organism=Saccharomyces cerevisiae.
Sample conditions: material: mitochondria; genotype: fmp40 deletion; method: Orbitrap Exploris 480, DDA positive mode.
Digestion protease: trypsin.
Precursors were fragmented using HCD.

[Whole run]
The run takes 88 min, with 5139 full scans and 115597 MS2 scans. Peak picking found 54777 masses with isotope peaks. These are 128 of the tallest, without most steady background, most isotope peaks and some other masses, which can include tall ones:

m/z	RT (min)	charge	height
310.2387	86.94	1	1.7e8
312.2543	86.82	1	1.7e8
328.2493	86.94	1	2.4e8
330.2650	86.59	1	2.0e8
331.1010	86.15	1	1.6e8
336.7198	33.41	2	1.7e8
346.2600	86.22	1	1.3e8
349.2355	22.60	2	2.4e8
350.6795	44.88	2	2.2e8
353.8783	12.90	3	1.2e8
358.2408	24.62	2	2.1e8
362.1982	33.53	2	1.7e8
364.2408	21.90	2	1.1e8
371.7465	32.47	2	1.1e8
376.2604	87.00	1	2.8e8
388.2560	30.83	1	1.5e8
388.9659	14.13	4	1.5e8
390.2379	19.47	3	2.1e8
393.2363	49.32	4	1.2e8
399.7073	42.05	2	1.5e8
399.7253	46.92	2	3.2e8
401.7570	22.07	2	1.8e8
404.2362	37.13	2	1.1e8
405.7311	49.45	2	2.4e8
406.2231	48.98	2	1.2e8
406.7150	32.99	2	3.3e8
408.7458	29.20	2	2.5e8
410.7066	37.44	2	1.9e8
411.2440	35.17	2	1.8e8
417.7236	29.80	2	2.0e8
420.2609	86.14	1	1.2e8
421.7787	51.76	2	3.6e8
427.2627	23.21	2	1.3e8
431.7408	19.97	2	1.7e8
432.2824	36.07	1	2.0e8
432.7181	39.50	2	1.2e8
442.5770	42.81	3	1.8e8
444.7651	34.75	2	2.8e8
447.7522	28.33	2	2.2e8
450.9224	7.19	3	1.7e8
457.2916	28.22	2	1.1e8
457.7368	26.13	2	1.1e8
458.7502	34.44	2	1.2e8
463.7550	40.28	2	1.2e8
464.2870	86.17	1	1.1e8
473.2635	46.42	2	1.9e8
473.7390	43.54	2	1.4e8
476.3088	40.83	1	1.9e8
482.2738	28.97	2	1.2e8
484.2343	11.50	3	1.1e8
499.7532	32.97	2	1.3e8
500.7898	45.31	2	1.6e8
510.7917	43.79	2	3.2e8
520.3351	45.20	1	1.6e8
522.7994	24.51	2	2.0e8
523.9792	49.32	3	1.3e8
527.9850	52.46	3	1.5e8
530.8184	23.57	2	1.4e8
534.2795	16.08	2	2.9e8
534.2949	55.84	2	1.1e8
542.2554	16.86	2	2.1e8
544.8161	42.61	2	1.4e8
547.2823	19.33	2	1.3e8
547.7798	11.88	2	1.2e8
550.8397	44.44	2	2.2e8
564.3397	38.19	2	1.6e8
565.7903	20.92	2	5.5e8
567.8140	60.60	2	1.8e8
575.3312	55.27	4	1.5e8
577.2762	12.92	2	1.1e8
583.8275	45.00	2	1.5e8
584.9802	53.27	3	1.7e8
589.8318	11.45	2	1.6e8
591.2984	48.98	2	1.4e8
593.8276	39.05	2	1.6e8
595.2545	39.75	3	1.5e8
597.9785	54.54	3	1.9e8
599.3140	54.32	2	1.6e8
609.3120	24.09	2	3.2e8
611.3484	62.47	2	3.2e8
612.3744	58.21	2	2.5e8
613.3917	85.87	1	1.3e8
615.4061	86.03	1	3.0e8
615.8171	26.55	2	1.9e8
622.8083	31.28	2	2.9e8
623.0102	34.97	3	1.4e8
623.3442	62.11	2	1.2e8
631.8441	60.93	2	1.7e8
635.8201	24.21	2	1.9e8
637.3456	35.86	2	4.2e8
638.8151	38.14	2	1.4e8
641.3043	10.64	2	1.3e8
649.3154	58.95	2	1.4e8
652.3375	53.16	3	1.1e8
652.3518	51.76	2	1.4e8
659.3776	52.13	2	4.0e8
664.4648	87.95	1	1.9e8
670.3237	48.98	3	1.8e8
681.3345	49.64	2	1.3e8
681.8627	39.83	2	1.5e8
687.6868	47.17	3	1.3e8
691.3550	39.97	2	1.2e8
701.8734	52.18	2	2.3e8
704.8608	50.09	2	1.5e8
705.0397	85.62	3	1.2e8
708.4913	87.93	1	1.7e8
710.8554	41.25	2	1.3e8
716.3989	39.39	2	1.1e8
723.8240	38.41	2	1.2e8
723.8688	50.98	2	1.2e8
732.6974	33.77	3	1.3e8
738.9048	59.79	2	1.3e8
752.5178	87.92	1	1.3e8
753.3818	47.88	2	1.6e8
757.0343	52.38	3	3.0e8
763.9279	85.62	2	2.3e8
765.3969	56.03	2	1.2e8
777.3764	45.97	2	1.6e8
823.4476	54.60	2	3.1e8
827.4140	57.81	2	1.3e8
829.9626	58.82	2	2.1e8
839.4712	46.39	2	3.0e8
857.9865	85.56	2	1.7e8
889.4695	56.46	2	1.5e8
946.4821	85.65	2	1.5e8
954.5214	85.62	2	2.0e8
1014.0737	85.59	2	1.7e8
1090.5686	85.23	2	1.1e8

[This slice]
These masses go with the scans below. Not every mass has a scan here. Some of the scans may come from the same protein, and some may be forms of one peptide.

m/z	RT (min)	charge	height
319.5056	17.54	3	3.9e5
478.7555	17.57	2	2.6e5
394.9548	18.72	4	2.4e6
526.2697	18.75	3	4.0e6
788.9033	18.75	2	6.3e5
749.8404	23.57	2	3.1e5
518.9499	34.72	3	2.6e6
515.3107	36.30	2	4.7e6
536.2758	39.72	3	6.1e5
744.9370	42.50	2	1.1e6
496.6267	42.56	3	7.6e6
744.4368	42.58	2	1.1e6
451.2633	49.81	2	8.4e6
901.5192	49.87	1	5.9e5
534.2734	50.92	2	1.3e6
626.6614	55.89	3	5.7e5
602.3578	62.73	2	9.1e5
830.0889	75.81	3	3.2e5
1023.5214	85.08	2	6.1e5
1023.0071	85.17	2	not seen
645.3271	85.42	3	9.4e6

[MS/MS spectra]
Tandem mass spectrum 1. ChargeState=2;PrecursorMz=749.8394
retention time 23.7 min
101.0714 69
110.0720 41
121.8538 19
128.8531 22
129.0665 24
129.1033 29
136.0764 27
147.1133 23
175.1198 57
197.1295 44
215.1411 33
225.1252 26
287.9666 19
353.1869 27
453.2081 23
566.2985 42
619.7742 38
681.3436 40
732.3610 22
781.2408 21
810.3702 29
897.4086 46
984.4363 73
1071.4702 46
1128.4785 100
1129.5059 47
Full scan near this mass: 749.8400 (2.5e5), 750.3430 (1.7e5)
Top hit: ELQGSSSEDLYDR [almost certain]
Source protein: MIOREX complex component 5 (MRX5, P47007)
Identified fragments: immonium Q at 101.0714, immonium Y at 136.0764, y1 at 175.1198, a2 at 215.1411, b2-H2O at 225.1252, b3-H2O at 353.1869, y3 at 453.2081, y4 at 566.2985, y11-H2O(2+) at 619.7742, y6 at 810.3702, y7 at 897.4086, y8 at 984.4363, y9 at 1071.4702, y10 at 1128.4785

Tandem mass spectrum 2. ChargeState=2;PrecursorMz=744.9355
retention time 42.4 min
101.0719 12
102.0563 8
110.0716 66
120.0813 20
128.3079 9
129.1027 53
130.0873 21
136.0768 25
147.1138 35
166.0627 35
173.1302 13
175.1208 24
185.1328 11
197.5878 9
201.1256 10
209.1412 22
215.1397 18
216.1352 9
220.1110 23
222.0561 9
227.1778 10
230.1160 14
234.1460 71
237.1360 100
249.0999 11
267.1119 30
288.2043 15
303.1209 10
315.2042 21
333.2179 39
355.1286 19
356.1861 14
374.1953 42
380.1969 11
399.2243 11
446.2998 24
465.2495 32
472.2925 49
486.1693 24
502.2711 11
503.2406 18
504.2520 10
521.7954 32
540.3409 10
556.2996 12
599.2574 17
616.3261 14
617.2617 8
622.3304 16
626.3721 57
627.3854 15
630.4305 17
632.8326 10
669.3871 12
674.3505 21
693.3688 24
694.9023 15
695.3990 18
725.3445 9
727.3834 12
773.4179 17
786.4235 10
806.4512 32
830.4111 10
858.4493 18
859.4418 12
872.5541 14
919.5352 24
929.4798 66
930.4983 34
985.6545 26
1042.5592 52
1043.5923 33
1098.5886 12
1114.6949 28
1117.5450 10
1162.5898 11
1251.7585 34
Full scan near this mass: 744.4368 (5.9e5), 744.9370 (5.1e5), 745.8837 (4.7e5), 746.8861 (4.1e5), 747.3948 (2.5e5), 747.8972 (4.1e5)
Top hit: VHHEIELALIVSK via the M+1 peak [almost certain]
Source protein: Oxaloacetate tautomerase FMP41, mitochondrial (FMP41, P53889)
Identified fragments: immonium E at 102.0563, immonium H at 110.0716, y1-H2O at 129.1027, y1-NH3 at 130.0873, y1 at 147.1138, a2 at 209.1412, y2-H2O at 216.1352, LI internal at 227.1778, y2 at 234.1460, b2 at 237.1360, HE-H2O internal at 249.0999, HE internal at 267.1119, y3-H2O at 315.2042, y3 at 333.2179, b3-H2O at 356.1861, b3 at 374.1953, HEI internal at 380.1969, y4 at 446.2998, b8(2+) at 465.2495, b4 at 503.2406, b9(2+) at 521.7954, b5 at 616.3261, y11(2+) at 626.3721, y6 at 630.4305, y12(2+) at 694.9023, y12(2+)+i at 695.3990, b7 at 858.4493, y8 at 872.5541, b8 at 929.4798, b9 at 1042.5592, y10 at 1114.6949, y11 at 1251.7585

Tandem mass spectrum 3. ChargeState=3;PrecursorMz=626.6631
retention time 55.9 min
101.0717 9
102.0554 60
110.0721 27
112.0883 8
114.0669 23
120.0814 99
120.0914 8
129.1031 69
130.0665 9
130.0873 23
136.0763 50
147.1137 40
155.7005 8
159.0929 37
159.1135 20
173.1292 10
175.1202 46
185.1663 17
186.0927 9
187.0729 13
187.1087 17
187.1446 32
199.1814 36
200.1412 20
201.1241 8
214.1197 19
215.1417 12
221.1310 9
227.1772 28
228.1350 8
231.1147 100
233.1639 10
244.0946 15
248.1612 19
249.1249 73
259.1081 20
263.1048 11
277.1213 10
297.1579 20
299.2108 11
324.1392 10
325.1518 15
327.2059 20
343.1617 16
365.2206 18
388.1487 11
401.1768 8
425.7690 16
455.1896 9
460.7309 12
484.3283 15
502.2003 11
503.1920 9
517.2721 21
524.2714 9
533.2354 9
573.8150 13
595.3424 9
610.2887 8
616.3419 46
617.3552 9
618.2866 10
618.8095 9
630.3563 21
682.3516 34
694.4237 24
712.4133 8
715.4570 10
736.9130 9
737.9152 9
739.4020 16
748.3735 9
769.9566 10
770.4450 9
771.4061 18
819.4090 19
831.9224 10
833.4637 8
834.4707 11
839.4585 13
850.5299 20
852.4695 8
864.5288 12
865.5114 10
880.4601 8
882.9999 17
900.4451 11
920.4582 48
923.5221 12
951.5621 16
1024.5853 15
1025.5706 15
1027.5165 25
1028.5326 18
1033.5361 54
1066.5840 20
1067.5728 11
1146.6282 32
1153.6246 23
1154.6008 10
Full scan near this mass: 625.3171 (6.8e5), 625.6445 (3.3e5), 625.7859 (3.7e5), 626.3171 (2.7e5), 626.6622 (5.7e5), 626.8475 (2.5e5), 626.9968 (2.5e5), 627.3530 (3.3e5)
Top hit: EFEGGVIIITHSAEFTK [almost certain]
Source protein: Elongation factor 3A (YEF3, P16521)
Identified fragments: a1 at 102.0554, immonium H at 110.0721, immonium F at 120.0814, y1-H2O at 129.1031, y1-NH3 at 130.0873, y1 at 147.1137, GGV internal at 214.1197, EGG internal at 244.0946, y2 at 248.1612, a2 at 249.1249, b2-H2O at 259.1081, b2 at 277.1213, GGVI internal at 327.2059, EGGV internal at 343.1617, b3-H2O at 388.1487, y8(2+) at 460.7309, b5-H2O at 502.2003, y9(2+) at 517.2721, y4 at 524.2714, y10(2+) at 573.8150, y11(2+) at 630.3563, y6 at 682.3516, y14(2+) at 736.9130, y7 at 819.4090, y8 at 920.4582, y9 at 1033.5361, y10 at 1146.6282

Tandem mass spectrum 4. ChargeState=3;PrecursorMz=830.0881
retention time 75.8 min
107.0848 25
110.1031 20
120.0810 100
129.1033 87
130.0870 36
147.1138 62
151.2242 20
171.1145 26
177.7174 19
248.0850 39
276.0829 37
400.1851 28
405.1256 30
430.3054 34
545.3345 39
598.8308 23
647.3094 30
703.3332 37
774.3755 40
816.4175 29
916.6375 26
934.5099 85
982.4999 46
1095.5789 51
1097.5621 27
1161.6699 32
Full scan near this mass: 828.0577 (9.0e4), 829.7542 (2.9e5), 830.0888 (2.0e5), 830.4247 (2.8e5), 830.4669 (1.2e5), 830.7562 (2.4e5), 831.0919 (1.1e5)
Top hit: no confident match

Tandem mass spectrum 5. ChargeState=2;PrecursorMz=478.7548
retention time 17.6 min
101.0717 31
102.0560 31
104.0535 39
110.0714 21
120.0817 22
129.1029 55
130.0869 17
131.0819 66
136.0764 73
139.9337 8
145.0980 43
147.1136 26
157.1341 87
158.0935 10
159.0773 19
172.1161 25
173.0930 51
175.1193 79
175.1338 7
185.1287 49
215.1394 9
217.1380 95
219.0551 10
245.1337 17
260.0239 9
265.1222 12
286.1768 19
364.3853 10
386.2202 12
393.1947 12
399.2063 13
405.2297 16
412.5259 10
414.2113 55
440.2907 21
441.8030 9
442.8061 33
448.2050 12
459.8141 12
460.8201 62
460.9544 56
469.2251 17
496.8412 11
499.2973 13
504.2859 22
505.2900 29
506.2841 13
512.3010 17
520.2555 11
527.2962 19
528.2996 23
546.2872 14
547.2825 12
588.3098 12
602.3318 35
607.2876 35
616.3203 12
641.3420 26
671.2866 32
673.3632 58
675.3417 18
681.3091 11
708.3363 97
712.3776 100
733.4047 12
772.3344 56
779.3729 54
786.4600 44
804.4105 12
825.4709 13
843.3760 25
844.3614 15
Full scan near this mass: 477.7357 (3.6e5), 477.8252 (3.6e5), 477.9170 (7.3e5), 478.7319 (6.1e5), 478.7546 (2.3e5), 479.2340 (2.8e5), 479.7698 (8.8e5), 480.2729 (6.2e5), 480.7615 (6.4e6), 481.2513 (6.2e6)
Top hit: MLAELSHR [almost certain]
Source protein: ATP-dependent (S)-NAD(P)H-hydrate dehydratase (NNR2, P36059)
Identified fragments: immonium E at 102.0560, immonium M at 104.0535, immonium H at 110.0714, y1-NH3 at 158.0935, y1 at 175.1193, a2 at 217.1380, b2 at 245.1337, y3 at 399.2063, y4 at 512.3010, y5 at 641.3420, y6 at 712.3776, y7 at 825.4709

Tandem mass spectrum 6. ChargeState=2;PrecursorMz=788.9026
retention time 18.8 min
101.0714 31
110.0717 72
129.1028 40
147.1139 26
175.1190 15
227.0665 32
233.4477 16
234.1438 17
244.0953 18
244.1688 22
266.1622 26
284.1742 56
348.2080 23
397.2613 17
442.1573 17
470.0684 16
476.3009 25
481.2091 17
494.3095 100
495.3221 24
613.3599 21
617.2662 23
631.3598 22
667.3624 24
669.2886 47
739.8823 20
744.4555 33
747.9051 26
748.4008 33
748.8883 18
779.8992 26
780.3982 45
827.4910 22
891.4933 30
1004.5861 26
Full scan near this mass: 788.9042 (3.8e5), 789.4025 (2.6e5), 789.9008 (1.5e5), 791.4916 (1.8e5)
Top hit: QDGGTNLM(+15.99)LHPLHK [almost certain]
Source protein: Oxaloacetate tautomerase FMP41, mitochondrial (FMP41, P53889)
Identified fragments: a1 at 101.0714, immonium H at 110.0717, y1-H2O at 129.1028, y1 at 147.1139, b2-NH3 at 227.0665, b2 at 244.0953, y2-H2O at 266.1622, y2 at 284.1742, LHP internal at 348.2080, y3 at 397.2613, b5-NH3 at 442.1573, y4-H2O at 476.3009, y4 at 494.3095, y12(2+) at 667.3624, b7-NH3 at 669.2886, y6 at 744.4555, precursor-H2O(2+) at 779.8992, precursor-NH3(2+) at 780.3982, y7-CH4SO at 827.4910, y7 at 891.4933, y8 at 1004.5861

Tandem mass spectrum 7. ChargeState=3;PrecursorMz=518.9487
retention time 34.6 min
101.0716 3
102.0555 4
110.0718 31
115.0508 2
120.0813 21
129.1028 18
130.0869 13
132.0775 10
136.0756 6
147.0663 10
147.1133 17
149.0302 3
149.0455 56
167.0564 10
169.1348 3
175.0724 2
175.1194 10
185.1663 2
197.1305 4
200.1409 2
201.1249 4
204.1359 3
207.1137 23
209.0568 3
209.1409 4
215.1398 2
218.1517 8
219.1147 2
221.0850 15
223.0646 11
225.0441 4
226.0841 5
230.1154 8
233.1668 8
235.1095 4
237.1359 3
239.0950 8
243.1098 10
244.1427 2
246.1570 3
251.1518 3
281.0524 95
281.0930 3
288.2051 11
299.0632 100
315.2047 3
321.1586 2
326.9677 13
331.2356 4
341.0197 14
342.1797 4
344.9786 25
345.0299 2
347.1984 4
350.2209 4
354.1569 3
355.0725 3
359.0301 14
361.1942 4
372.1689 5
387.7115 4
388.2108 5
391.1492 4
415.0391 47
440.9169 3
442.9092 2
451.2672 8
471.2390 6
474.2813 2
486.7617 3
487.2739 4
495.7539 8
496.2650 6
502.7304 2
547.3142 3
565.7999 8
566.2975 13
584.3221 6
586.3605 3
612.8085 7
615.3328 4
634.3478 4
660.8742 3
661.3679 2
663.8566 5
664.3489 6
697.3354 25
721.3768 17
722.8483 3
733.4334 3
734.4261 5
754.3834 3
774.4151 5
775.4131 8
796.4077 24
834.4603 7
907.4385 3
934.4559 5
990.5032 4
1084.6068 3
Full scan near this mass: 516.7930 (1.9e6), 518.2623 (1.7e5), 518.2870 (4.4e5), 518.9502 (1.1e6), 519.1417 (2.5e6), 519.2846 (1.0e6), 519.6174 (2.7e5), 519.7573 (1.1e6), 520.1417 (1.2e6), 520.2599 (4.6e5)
Top hit: SFHVLHLSSTDIAK [almost certain]
Source protein: ATPase expression protein 1, mitochondrial (AEP1, P32493)
Identified fragments: immonium H at 110.0718, immonium F at 120.0813, y1-H2O at 129.1028, y1-NH3 at 130.0869, y1 at 147.1133, y2-H2O at 200.1409, y2-NH3 at 201.1249, a2 at 207.1137, y2 at 218.1517, b2 at 235.1095, y3 at 331.2356, HVL internal at 350.2209, b3-H2O at 354.1569, b6(2+) at 361.1942, b3 at 372.1689, SSTD internal at 391.1492, y12(3+) at 440.9169, b4 at 471.2390, y5 at 547.3142, b5 at 584.3221, b11(2+) at 612.8085, y6 at 634.3478, y12(2+) at 660.8742, b6 at 721.3768, b7 at 834.4603, y10 at 1084.6068
Apparently also in the isolation window: NQVMDLYR (2+, m/z 519.76): y1 at 175.1194, b2 at 243.1098, b3 at 342.1797, y3 at 451.2672, y4 at 566.2975, y5 at 697.3354, y6 at 796.4077

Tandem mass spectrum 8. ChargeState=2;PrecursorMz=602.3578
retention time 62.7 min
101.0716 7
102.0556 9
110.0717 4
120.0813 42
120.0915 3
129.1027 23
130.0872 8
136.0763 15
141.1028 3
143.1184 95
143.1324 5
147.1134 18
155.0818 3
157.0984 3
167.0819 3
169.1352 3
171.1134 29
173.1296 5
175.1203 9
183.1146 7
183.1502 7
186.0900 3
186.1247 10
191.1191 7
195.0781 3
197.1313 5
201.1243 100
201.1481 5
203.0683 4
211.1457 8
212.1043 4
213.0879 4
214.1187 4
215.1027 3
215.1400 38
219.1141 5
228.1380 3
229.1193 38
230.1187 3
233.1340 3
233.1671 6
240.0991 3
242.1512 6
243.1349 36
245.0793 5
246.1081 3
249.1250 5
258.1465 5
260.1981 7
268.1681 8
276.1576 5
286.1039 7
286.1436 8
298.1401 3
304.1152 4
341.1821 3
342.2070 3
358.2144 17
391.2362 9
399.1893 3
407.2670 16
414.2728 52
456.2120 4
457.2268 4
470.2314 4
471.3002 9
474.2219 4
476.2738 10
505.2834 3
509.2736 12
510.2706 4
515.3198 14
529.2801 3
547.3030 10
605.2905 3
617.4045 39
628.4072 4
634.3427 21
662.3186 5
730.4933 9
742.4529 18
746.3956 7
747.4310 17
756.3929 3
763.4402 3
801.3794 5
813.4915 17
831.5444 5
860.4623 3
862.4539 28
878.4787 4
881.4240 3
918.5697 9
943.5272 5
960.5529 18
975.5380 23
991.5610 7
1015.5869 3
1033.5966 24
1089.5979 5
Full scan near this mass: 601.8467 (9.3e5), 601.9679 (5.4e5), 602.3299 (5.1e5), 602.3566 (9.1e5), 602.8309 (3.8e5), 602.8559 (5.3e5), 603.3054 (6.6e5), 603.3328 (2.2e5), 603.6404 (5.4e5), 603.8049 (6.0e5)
Top hit: AVDSTLPIFIK [almost certain]
Source protein: ATPase expression protein 1, mitochondrial (AEP1, P32493)
Identified fragments: immonium F at 120.0813, y1-H2O at 129.1027, y1-NH3 at 130.0872, a2 at 143.1184, y1 at 147.1134, b2 at 171.1134, a3 at 258.1465, y2 at 260.1981, DST-H2O internal at 286.1039, b3 at 286.1436, DST internal at 304.1152, PIF internal at 358.2144, y3 at 407.2670, b5-H2O at 456.2120, LPIF internal at 471.3002, b5 at 474.2219, y5 at 617.4045, y6 at 730.4933, y7 at 831.5444, y8 at 918.5697, y9-H2O at 1015.5869, y9 at 1033.5966
Apparently also in the isolation window: DILDISASLEK (2+, m/z 602.33): b2 at 229.1193, y2 at 276.1576, y4 at 476.2738, y6 at 634.3427, y7 at 747.4310, y8 at 862.4539, y9 at 975.5380

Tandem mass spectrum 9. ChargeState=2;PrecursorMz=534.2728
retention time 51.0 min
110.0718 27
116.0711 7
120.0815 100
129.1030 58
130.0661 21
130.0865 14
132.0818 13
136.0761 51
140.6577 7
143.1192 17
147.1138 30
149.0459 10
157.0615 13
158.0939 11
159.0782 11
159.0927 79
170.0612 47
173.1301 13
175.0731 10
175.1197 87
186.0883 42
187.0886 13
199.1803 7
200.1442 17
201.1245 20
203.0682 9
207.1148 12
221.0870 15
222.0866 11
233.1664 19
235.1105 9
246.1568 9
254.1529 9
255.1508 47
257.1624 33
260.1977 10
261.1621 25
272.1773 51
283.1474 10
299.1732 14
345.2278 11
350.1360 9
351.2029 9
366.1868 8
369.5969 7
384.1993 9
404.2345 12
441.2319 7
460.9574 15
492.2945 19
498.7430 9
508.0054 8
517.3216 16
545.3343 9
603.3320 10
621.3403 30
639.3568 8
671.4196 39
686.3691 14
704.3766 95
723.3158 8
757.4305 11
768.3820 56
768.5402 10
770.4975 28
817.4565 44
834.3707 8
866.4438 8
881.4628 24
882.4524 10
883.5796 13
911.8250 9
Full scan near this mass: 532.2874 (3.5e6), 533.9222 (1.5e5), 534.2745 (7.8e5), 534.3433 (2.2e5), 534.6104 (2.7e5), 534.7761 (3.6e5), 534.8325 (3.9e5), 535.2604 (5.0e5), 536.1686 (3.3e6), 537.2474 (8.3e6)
Top hit: WLM(+15.99)EFVAR [almost certain]
Source protein: ATPase expression protein 1, mitochondrial (AEP1, P32493)
Identified fragments: immonium F at 120.0815, y1-NH3 at 158.0939, immonium W at 159.0927, y1 at 175.1197, y2 at 246.1568, a2 at 272.1773, y3 at 345.2278, y7(2+) at 441.2319, y4 at 492.2945, y5-H2O at 603.3320, y5 at 621.3403, y6-CH4SO at 704.3766, b5 at 723.3158, y6 at 768.3820, y7-CH4SO at 817.4565, y7 at 881.4628

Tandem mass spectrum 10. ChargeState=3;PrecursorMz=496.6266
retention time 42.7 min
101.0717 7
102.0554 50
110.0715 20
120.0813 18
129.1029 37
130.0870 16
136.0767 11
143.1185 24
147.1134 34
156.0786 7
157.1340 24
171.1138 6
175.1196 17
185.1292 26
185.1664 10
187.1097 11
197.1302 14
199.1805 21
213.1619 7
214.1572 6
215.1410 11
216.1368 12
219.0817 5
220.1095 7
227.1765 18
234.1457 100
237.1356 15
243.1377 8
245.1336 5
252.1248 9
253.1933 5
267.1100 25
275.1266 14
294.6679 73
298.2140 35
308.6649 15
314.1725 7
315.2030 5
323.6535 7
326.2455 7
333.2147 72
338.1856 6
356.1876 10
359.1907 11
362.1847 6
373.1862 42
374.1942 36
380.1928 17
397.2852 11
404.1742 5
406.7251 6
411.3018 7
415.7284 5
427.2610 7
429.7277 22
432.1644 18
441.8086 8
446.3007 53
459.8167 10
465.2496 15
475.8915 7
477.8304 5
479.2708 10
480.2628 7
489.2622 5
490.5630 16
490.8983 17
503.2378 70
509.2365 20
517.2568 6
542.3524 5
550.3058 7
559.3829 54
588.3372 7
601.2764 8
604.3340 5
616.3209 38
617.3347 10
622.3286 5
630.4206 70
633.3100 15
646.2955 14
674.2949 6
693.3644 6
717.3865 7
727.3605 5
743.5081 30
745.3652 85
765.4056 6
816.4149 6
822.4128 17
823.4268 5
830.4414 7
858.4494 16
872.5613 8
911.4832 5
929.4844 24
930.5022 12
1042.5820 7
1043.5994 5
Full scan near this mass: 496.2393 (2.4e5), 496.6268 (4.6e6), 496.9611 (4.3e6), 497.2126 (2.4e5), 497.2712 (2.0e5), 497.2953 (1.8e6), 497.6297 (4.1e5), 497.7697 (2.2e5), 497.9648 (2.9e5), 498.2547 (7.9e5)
Top hit: VHHEIELALIVSK [almost certain]
Source protein: Oxaloacetate tautomerase FMP41, mitochondrial (FMP41, P53889)
Identified fragments: immonium E at 102.0554, immonium H at 110.0715, y1-H2O at 129.1029, y1-NH3 at 130.0870, y1 at 147.1134, LA-CO internal at 157.1340, LA internal at 185.1292, IV-CO internal at 185.1664, VS internal at 187.1097, LI-CO internal at 199.1805, IV internal at 213.1619, y4-NH3(2+) at 215.1410, y2-H2O at 216.1368, LI internal at 227.1765, y2 at 234.1457, b2 at 237.1356, b4(2+) at 252.1248, HE internal at 267.1100, HH internal at 275.1266, LAL internal at 298.2140, b5(2+) at 308.6649, ELA internal at 314.1725, y3-H2O at 315.2030, LIV internal at 326.2455, y3 at 333.2147, b3-H2O at 356.1876, HEI-H2O internal at 362.1847, b6(2+) at 373.1862, b3 at 374.1942, HEI internal at 380.1928, ALIV internal at 397.2852, b7(2+) at 429.7277, y4 at 446.3007, b8(2+) at 465.2496, b4 at 503.2378, HEIE internal at 509.2365, HHEI internal at 517.2568, y5-NH3 at 542.3524, y5 at 559.3829, b5 at 616.3209, y6 at 630.4206, b6-H2O at 727.3605, y7 at 743.5081, b6 at 745.3652, b7 at 858.4494, b8-H2O at 911.4832, b8 at 929.4844

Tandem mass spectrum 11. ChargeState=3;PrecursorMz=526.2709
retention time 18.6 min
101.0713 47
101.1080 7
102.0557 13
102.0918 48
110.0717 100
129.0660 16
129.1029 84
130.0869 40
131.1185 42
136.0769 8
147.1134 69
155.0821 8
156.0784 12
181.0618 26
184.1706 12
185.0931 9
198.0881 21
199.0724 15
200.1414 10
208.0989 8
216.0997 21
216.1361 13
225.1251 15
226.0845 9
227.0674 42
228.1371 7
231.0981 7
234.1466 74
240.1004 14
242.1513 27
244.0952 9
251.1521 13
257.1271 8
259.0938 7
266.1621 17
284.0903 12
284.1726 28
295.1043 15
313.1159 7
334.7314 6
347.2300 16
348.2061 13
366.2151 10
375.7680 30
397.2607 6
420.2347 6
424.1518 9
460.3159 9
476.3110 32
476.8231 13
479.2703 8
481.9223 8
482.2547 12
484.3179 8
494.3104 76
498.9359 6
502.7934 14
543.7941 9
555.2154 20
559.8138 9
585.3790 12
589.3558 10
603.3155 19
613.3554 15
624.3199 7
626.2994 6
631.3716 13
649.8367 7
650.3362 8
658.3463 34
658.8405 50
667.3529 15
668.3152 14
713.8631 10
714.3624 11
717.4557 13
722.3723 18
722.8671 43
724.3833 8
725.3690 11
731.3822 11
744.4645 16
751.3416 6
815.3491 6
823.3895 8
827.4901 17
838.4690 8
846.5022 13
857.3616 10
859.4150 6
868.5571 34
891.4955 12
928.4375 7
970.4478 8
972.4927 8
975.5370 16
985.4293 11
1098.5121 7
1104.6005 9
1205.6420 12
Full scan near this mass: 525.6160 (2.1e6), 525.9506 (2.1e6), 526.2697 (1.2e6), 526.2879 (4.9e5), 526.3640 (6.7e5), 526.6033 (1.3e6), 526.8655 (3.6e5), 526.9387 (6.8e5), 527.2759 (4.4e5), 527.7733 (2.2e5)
The same neutral mass as scan 6, at another charge and at about the same time. Shared peaks include that scan's b2, y1, y2, y3, y4, y6, y7 and y12(2+).
Top hit: QDGGTNLM(+15.99)LHPLHK [almost certain]
Source protein: Oxaloacetate tautomerase FMP41, mitochondrial (FMP41, P53889)
Identified fragments: a1 at 101.0713, immonium K at 101.1080, immonium H at 110.0717, y1-H2O at 129.1029, y1-NH3 at 130.0869, y1 at 147.1134, a2 at 216.0997, b2-H2O at 226.0845, b2-NH3 at 227.0674, b2 at 244.0952, y2-H2O at 266.1621, b3-NH3 at 284.0903, y2 at 284.1726, LHP internal at 348.2061, y3 at 397.2607, y4 at 494.3104, y8(2+) at 502.7934, b6-H2O at 555.2154, y9(2+) at 559.8138, y5 at 631.3716, y12-H2O(2+) at 658.3463, y12-NH3(2+) at 658.8405, y12(2+) at 667.3529, b7-H2O at 668.3152, y6 at 744.4645, b8-H2O at 815.3491, y7-CH4SO at 827.4901, y7 at 891.4955, b9-H2O at 928.4375

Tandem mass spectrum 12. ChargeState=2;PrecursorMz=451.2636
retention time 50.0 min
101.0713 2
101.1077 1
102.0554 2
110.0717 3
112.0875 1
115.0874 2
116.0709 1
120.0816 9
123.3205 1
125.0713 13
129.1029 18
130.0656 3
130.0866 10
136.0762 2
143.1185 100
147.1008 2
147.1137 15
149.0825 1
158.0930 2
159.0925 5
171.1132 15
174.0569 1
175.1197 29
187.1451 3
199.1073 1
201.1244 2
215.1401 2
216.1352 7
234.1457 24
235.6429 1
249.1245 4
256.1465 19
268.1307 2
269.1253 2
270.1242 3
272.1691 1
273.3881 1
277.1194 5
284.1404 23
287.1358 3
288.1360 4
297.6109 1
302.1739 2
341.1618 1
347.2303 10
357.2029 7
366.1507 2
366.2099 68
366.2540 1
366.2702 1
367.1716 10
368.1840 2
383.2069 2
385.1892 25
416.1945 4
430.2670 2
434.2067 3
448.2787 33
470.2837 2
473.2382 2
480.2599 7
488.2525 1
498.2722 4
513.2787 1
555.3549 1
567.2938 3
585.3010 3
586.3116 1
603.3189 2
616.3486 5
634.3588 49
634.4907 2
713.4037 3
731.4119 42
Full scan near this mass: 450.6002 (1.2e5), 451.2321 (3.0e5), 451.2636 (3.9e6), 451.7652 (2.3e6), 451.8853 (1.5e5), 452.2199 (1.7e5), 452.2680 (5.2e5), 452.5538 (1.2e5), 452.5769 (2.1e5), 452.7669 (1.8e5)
Top hit: GLPWTISK [almost certain]
Source protein: Oxaloacetate tautomerase FMP41, mitochondrial (FMP41, P53889)
Identified fragments: immonium K at 101.1077, y1-H2O at 129.1029, y1-NH3 at 130.0866, a2 at 143.1185, y1 at 147.1137, immonium W at 159.0925, b2 at 171.1132, TI-CO internal at 187.1451, IS internal at 201.1244, TI internal at 215.1401, y2-H2O at 216.1352, y2 at 234.1457, PW-CO internal at 256.1465, WT-H2O internal at 270.1242, PW internal at 284.1404, WT internal at 288.1360, TIS internal at 302.1739, y3 at 347.2303, y6-H2O(2+) at 357.2029, y6(2+) at 366.2099, PWT internal at 385.1892, y4-H2O at 430.2670, y4 at 448.2787, WTIS internal at 488.2525, LPWT internal at 498.2722, y5-H2O at 616.3486, y5 at 634.3588, y6-H2O at 713.4037, y6 at 731.4119

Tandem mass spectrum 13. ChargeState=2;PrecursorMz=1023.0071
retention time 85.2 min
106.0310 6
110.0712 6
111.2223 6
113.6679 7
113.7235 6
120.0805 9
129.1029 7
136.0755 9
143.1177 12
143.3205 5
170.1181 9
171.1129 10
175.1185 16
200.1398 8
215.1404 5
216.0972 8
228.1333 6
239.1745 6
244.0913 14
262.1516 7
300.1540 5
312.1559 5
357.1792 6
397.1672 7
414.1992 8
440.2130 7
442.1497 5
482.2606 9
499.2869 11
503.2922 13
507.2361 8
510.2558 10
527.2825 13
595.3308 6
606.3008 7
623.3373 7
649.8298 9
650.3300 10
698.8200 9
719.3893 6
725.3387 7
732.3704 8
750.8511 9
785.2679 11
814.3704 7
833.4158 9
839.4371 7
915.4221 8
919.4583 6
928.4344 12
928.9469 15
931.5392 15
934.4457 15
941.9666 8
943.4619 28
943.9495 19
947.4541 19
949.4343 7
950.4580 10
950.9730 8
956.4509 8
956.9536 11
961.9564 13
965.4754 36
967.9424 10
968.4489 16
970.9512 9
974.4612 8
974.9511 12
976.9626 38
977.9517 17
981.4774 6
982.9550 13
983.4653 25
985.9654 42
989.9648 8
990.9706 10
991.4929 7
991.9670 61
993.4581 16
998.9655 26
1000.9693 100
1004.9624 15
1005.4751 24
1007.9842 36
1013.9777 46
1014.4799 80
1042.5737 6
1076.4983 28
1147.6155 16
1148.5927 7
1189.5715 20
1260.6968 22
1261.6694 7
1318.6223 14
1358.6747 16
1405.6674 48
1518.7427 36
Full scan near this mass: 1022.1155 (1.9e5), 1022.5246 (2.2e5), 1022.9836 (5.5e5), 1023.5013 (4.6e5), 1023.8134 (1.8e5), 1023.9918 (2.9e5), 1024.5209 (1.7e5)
Top hit: GLENILSEIENTNDLQSR [highly likely]
Source protein: ATPase expression protein 1, mitochondrial (AEP1, P32493)
Identified fragments: a2 at 143.1177, b2 at 171.1129, y1 at 175.1185, y2 at 262.1516, b3 at 300.1540, LEN internal at 357.1792, b4-NH3 at 397.1672, b4 at 414.1992, a5 at 499.2869, y4 at 503.2922, b5-NH3 at 510.2558, b5 at 527.2825, b6-NH3 at 623.3373, y6 at 732.3704, y7 at 833.4158, y16-H2O(2+) at 928.9469, y8 at 947.4541, y9 at 1076.4983, y10 at 1189.5715, y11 at 1318.6223, y12 at 1405.6674, y13 at 1518.7427

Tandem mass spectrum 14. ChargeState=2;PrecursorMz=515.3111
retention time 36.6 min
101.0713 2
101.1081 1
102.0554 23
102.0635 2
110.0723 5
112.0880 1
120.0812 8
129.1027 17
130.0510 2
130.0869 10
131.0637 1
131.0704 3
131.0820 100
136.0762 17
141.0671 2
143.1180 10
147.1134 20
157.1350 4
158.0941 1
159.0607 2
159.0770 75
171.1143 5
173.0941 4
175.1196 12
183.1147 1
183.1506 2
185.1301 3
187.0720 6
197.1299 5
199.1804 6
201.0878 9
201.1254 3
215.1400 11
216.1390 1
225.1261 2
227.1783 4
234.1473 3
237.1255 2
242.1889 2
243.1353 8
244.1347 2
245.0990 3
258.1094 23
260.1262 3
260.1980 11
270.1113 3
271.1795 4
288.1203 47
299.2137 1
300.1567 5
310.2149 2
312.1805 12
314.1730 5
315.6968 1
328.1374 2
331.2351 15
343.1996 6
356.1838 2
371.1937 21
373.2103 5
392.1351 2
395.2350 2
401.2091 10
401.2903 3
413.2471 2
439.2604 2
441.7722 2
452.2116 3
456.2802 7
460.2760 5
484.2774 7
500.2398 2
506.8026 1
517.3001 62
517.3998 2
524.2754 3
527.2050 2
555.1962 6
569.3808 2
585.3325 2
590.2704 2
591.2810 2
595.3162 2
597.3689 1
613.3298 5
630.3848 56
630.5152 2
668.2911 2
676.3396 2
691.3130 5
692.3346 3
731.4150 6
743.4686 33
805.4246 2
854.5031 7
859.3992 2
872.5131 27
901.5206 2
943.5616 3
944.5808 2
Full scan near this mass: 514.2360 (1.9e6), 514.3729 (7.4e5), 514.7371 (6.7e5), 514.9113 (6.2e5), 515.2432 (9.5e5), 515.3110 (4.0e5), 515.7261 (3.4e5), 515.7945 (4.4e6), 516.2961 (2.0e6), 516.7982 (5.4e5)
Top hit: no peptide assigned
Some peaks fit a peptide that may have been co-isolated: SAELIGEAIK (2+, m/z 515.79): y1 at 147.1134, b2 at 159.0770, y2 at 260.1980, b3 at 288.1203, y3 at 331.2351, y4 at 460.2760, y5 at 517.3001, y6 at 630.3848, y7 at 743.4686, y8 at 872.5131

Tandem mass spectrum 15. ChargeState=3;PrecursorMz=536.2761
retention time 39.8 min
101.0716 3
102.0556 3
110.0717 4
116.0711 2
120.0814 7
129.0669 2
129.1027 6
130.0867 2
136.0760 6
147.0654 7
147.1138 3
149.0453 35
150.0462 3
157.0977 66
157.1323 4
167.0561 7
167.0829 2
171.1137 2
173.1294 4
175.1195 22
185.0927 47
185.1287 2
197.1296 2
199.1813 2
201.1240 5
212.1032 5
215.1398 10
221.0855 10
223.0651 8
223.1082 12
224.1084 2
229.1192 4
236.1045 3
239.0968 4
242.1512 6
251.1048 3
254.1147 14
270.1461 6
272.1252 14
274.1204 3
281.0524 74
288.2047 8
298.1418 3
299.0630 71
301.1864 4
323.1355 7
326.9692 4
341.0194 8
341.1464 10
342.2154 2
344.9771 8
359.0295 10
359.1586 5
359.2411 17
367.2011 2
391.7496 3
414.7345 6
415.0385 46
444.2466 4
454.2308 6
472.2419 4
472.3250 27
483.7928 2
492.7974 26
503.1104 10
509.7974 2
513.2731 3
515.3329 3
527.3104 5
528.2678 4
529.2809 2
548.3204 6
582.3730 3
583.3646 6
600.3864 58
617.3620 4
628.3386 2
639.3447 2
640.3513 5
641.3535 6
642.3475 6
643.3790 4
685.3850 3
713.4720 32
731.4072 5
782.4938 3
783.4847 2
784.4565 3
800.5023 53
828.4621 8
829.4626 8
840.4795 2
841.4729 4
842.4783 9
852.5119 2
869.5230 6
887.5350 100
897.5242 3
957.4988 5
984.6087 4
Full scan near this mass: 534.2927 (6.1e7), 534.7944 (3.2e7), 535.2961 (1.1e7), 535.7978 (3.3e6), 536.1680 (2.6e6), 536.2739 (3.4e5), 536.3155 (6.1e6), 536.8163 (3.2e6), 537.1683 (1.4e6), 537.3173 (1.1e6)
Top hit: SYTPNLM(+15.99)VHPYLR [highly likely]
Source protein: ATP-dependent (S)-NAD(P)H-hydrate dehydratase (NNR2, P36059)
Identified fragments: immonium H at 110.0717, immonium Y at 136.0760, y1 at 175.1195, a2 at 223.1082, b2 at 251.1048, y2 at 288.2047, y4 at 548.3204, y10(2+) at 628.3386, y5 at 685.3850, y6 at 784.4565
Apparently also in the isolation window: SPSSLQIALR (2+, m/z 536.31): b2 at 185.0927, b3 at 272.1252, b4 at 359.1586, y3 at 359.2411, b5 at 472.2419, y4 at 472.3250, y5 at 600.3864, y6 at 713.4720, y7 at 800.5023, y8 at 887.5350

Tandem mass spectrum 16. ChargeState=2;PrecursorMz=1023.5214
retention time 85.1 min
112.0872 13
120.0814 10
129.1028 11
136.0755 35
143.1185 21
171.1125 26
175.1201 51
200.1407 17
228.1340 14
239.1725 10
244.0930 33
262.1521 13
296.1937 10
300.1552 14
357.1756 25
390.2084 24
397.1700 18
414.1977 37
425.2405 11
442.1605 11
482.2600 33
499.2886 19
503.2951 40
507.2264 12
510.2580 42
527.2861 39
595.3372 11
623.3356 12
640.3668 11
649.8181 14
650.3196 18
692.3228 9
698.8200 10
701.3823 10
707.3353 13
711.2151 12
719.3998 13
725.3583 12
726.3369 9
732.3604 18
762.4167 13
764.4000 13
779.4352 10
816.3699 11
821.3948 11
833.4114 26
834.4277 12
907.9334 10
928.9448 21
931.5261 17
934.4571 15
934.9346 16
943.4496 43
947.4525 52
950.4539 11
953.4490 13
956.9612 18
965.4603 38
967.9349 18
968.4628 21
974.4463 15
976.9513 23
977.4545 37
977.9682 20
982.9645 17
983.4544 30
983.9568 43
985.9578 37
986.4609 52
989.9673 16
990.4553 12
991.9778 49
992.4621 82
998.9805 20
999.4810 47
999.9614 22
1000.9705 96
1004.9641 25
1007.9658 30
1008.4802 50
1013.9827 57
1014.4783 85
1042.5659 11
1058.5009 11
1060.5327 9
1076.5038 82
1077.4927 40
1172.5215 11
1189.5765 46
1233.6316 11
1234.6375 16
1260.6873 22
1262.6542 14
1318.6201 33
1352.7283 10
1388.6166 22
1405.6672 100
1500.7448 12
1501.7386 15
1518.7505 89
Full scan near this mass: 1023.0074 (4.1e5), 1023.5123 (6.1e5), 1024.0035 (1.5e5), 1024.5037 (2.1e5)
Top hit: GLENILSEIENTNDLQSR via the M+1 peak [almost certain]
Source protein: ATPase expression protein 1, mitochondrial (AEP1, P32493)
Identified fragments: immonium R-NH3 at 112.0872, a2 at 143.1185, b2 at 171.1125, y1 at 175.1201, y2 at 262.1521, b3 at 300.1552, LEN internal at 357.1756, y3 at 390.2084, b4-NH3 at 397.1700, b4 at 414.1977, a5 at 499.2886, y4 at 503.2951, b5-NH3 at 510.2580, b5 at 527.2861, b6-NH3 at 623.3356, b6 at 640.3668, y6 at 732.3604, y7-NH3 at 816.3699, y7 at 833.4114, y16-H2O(2+) at 928.9448, y8 at 947.4525, precursor-NH3(2+) at 1014.4783, y9-H2O at 1058.5009, y9 at 1076.5038, y10 at 1189.5765, y11 at 1318.6201, y12-NH3 at 1388.6166, y12 at 1405.6672, y13-H2O at 1500.7448, y13-NH3 at 1501.7386, y13 at 1518.7505

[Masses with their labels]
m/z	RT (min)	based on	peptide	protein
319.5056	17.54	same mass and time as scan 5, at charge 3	MLAELSHR	NNR2
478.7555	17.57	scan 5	MLAELSHR	NNR2
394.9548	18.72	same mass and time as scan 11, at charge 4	QDGGTNLM(+15.99)LHPLHK	FMP41
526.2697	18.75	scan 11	QDGGTNLM(+15.99)LHPLHK	FMP41
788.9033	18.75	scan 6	QDGGTNLM(+15.99)LHPLHK	FMP41
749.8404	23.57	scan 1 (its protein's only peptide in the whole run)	ELQGSSSEDLYDR	MRX5 (rests on one peptide)
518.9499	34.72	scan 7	SFHVLHLSSTDIAK	AEP1
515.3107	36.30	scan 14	no label	-
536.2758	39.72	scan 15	SYTPNLM(+15.99)VHPYLR	NNR2
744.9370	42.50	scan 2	VHHEIELALIVSK via the M+1 peak	FMP41
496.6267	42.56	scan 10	VHHEIELALIVSK	FMP41
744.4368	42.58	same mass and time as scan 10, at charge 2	VHHEIELALIVSK	FMP41
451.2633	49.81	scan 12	GLPWTISK	FMP41
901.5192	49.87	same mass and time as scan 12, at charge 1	GLPWTISK	FMP41
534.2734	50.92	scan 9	WLM(+15.99)EFVAR	AEP1
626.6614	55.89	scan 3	EFEGGVIIITHSAEFTK	YEF3
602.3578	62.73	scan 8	AVDSTLPIFIK	AEP1
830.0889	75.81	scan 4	no label	-
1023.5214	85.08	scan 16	GLENILSEIENTNDLQSR via the M+1 peak	AEP1
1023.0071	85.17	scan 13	GLENILSEIENTNDLQSR	AEP1
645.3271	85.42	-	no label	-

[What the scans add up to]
- Scans 2, 6, 10, 11 and 12: 3 peptides of Oxaloacetate tautomerase FMP41, mitochondrial (FMP41, P53889). These scans cover residues 84-96, 135-142 and 182-195 of its 259 residues.
- Scans 5 and 15: 2 peptides of ATP-dependent (S)-NAD(P)H-hydrate dehydratase (NNR2, P36059). These scans cover residues 1-8 and 77-89 of its 337 residues.
- Scans 7, 8, 9, 13 and 16: 4 peptides of ATPase expression protein 1, mitochondrial (AEP1, P32493). These scans cover residues 114-121, 139-152, 155-172 and 393-403 of its 518 residues.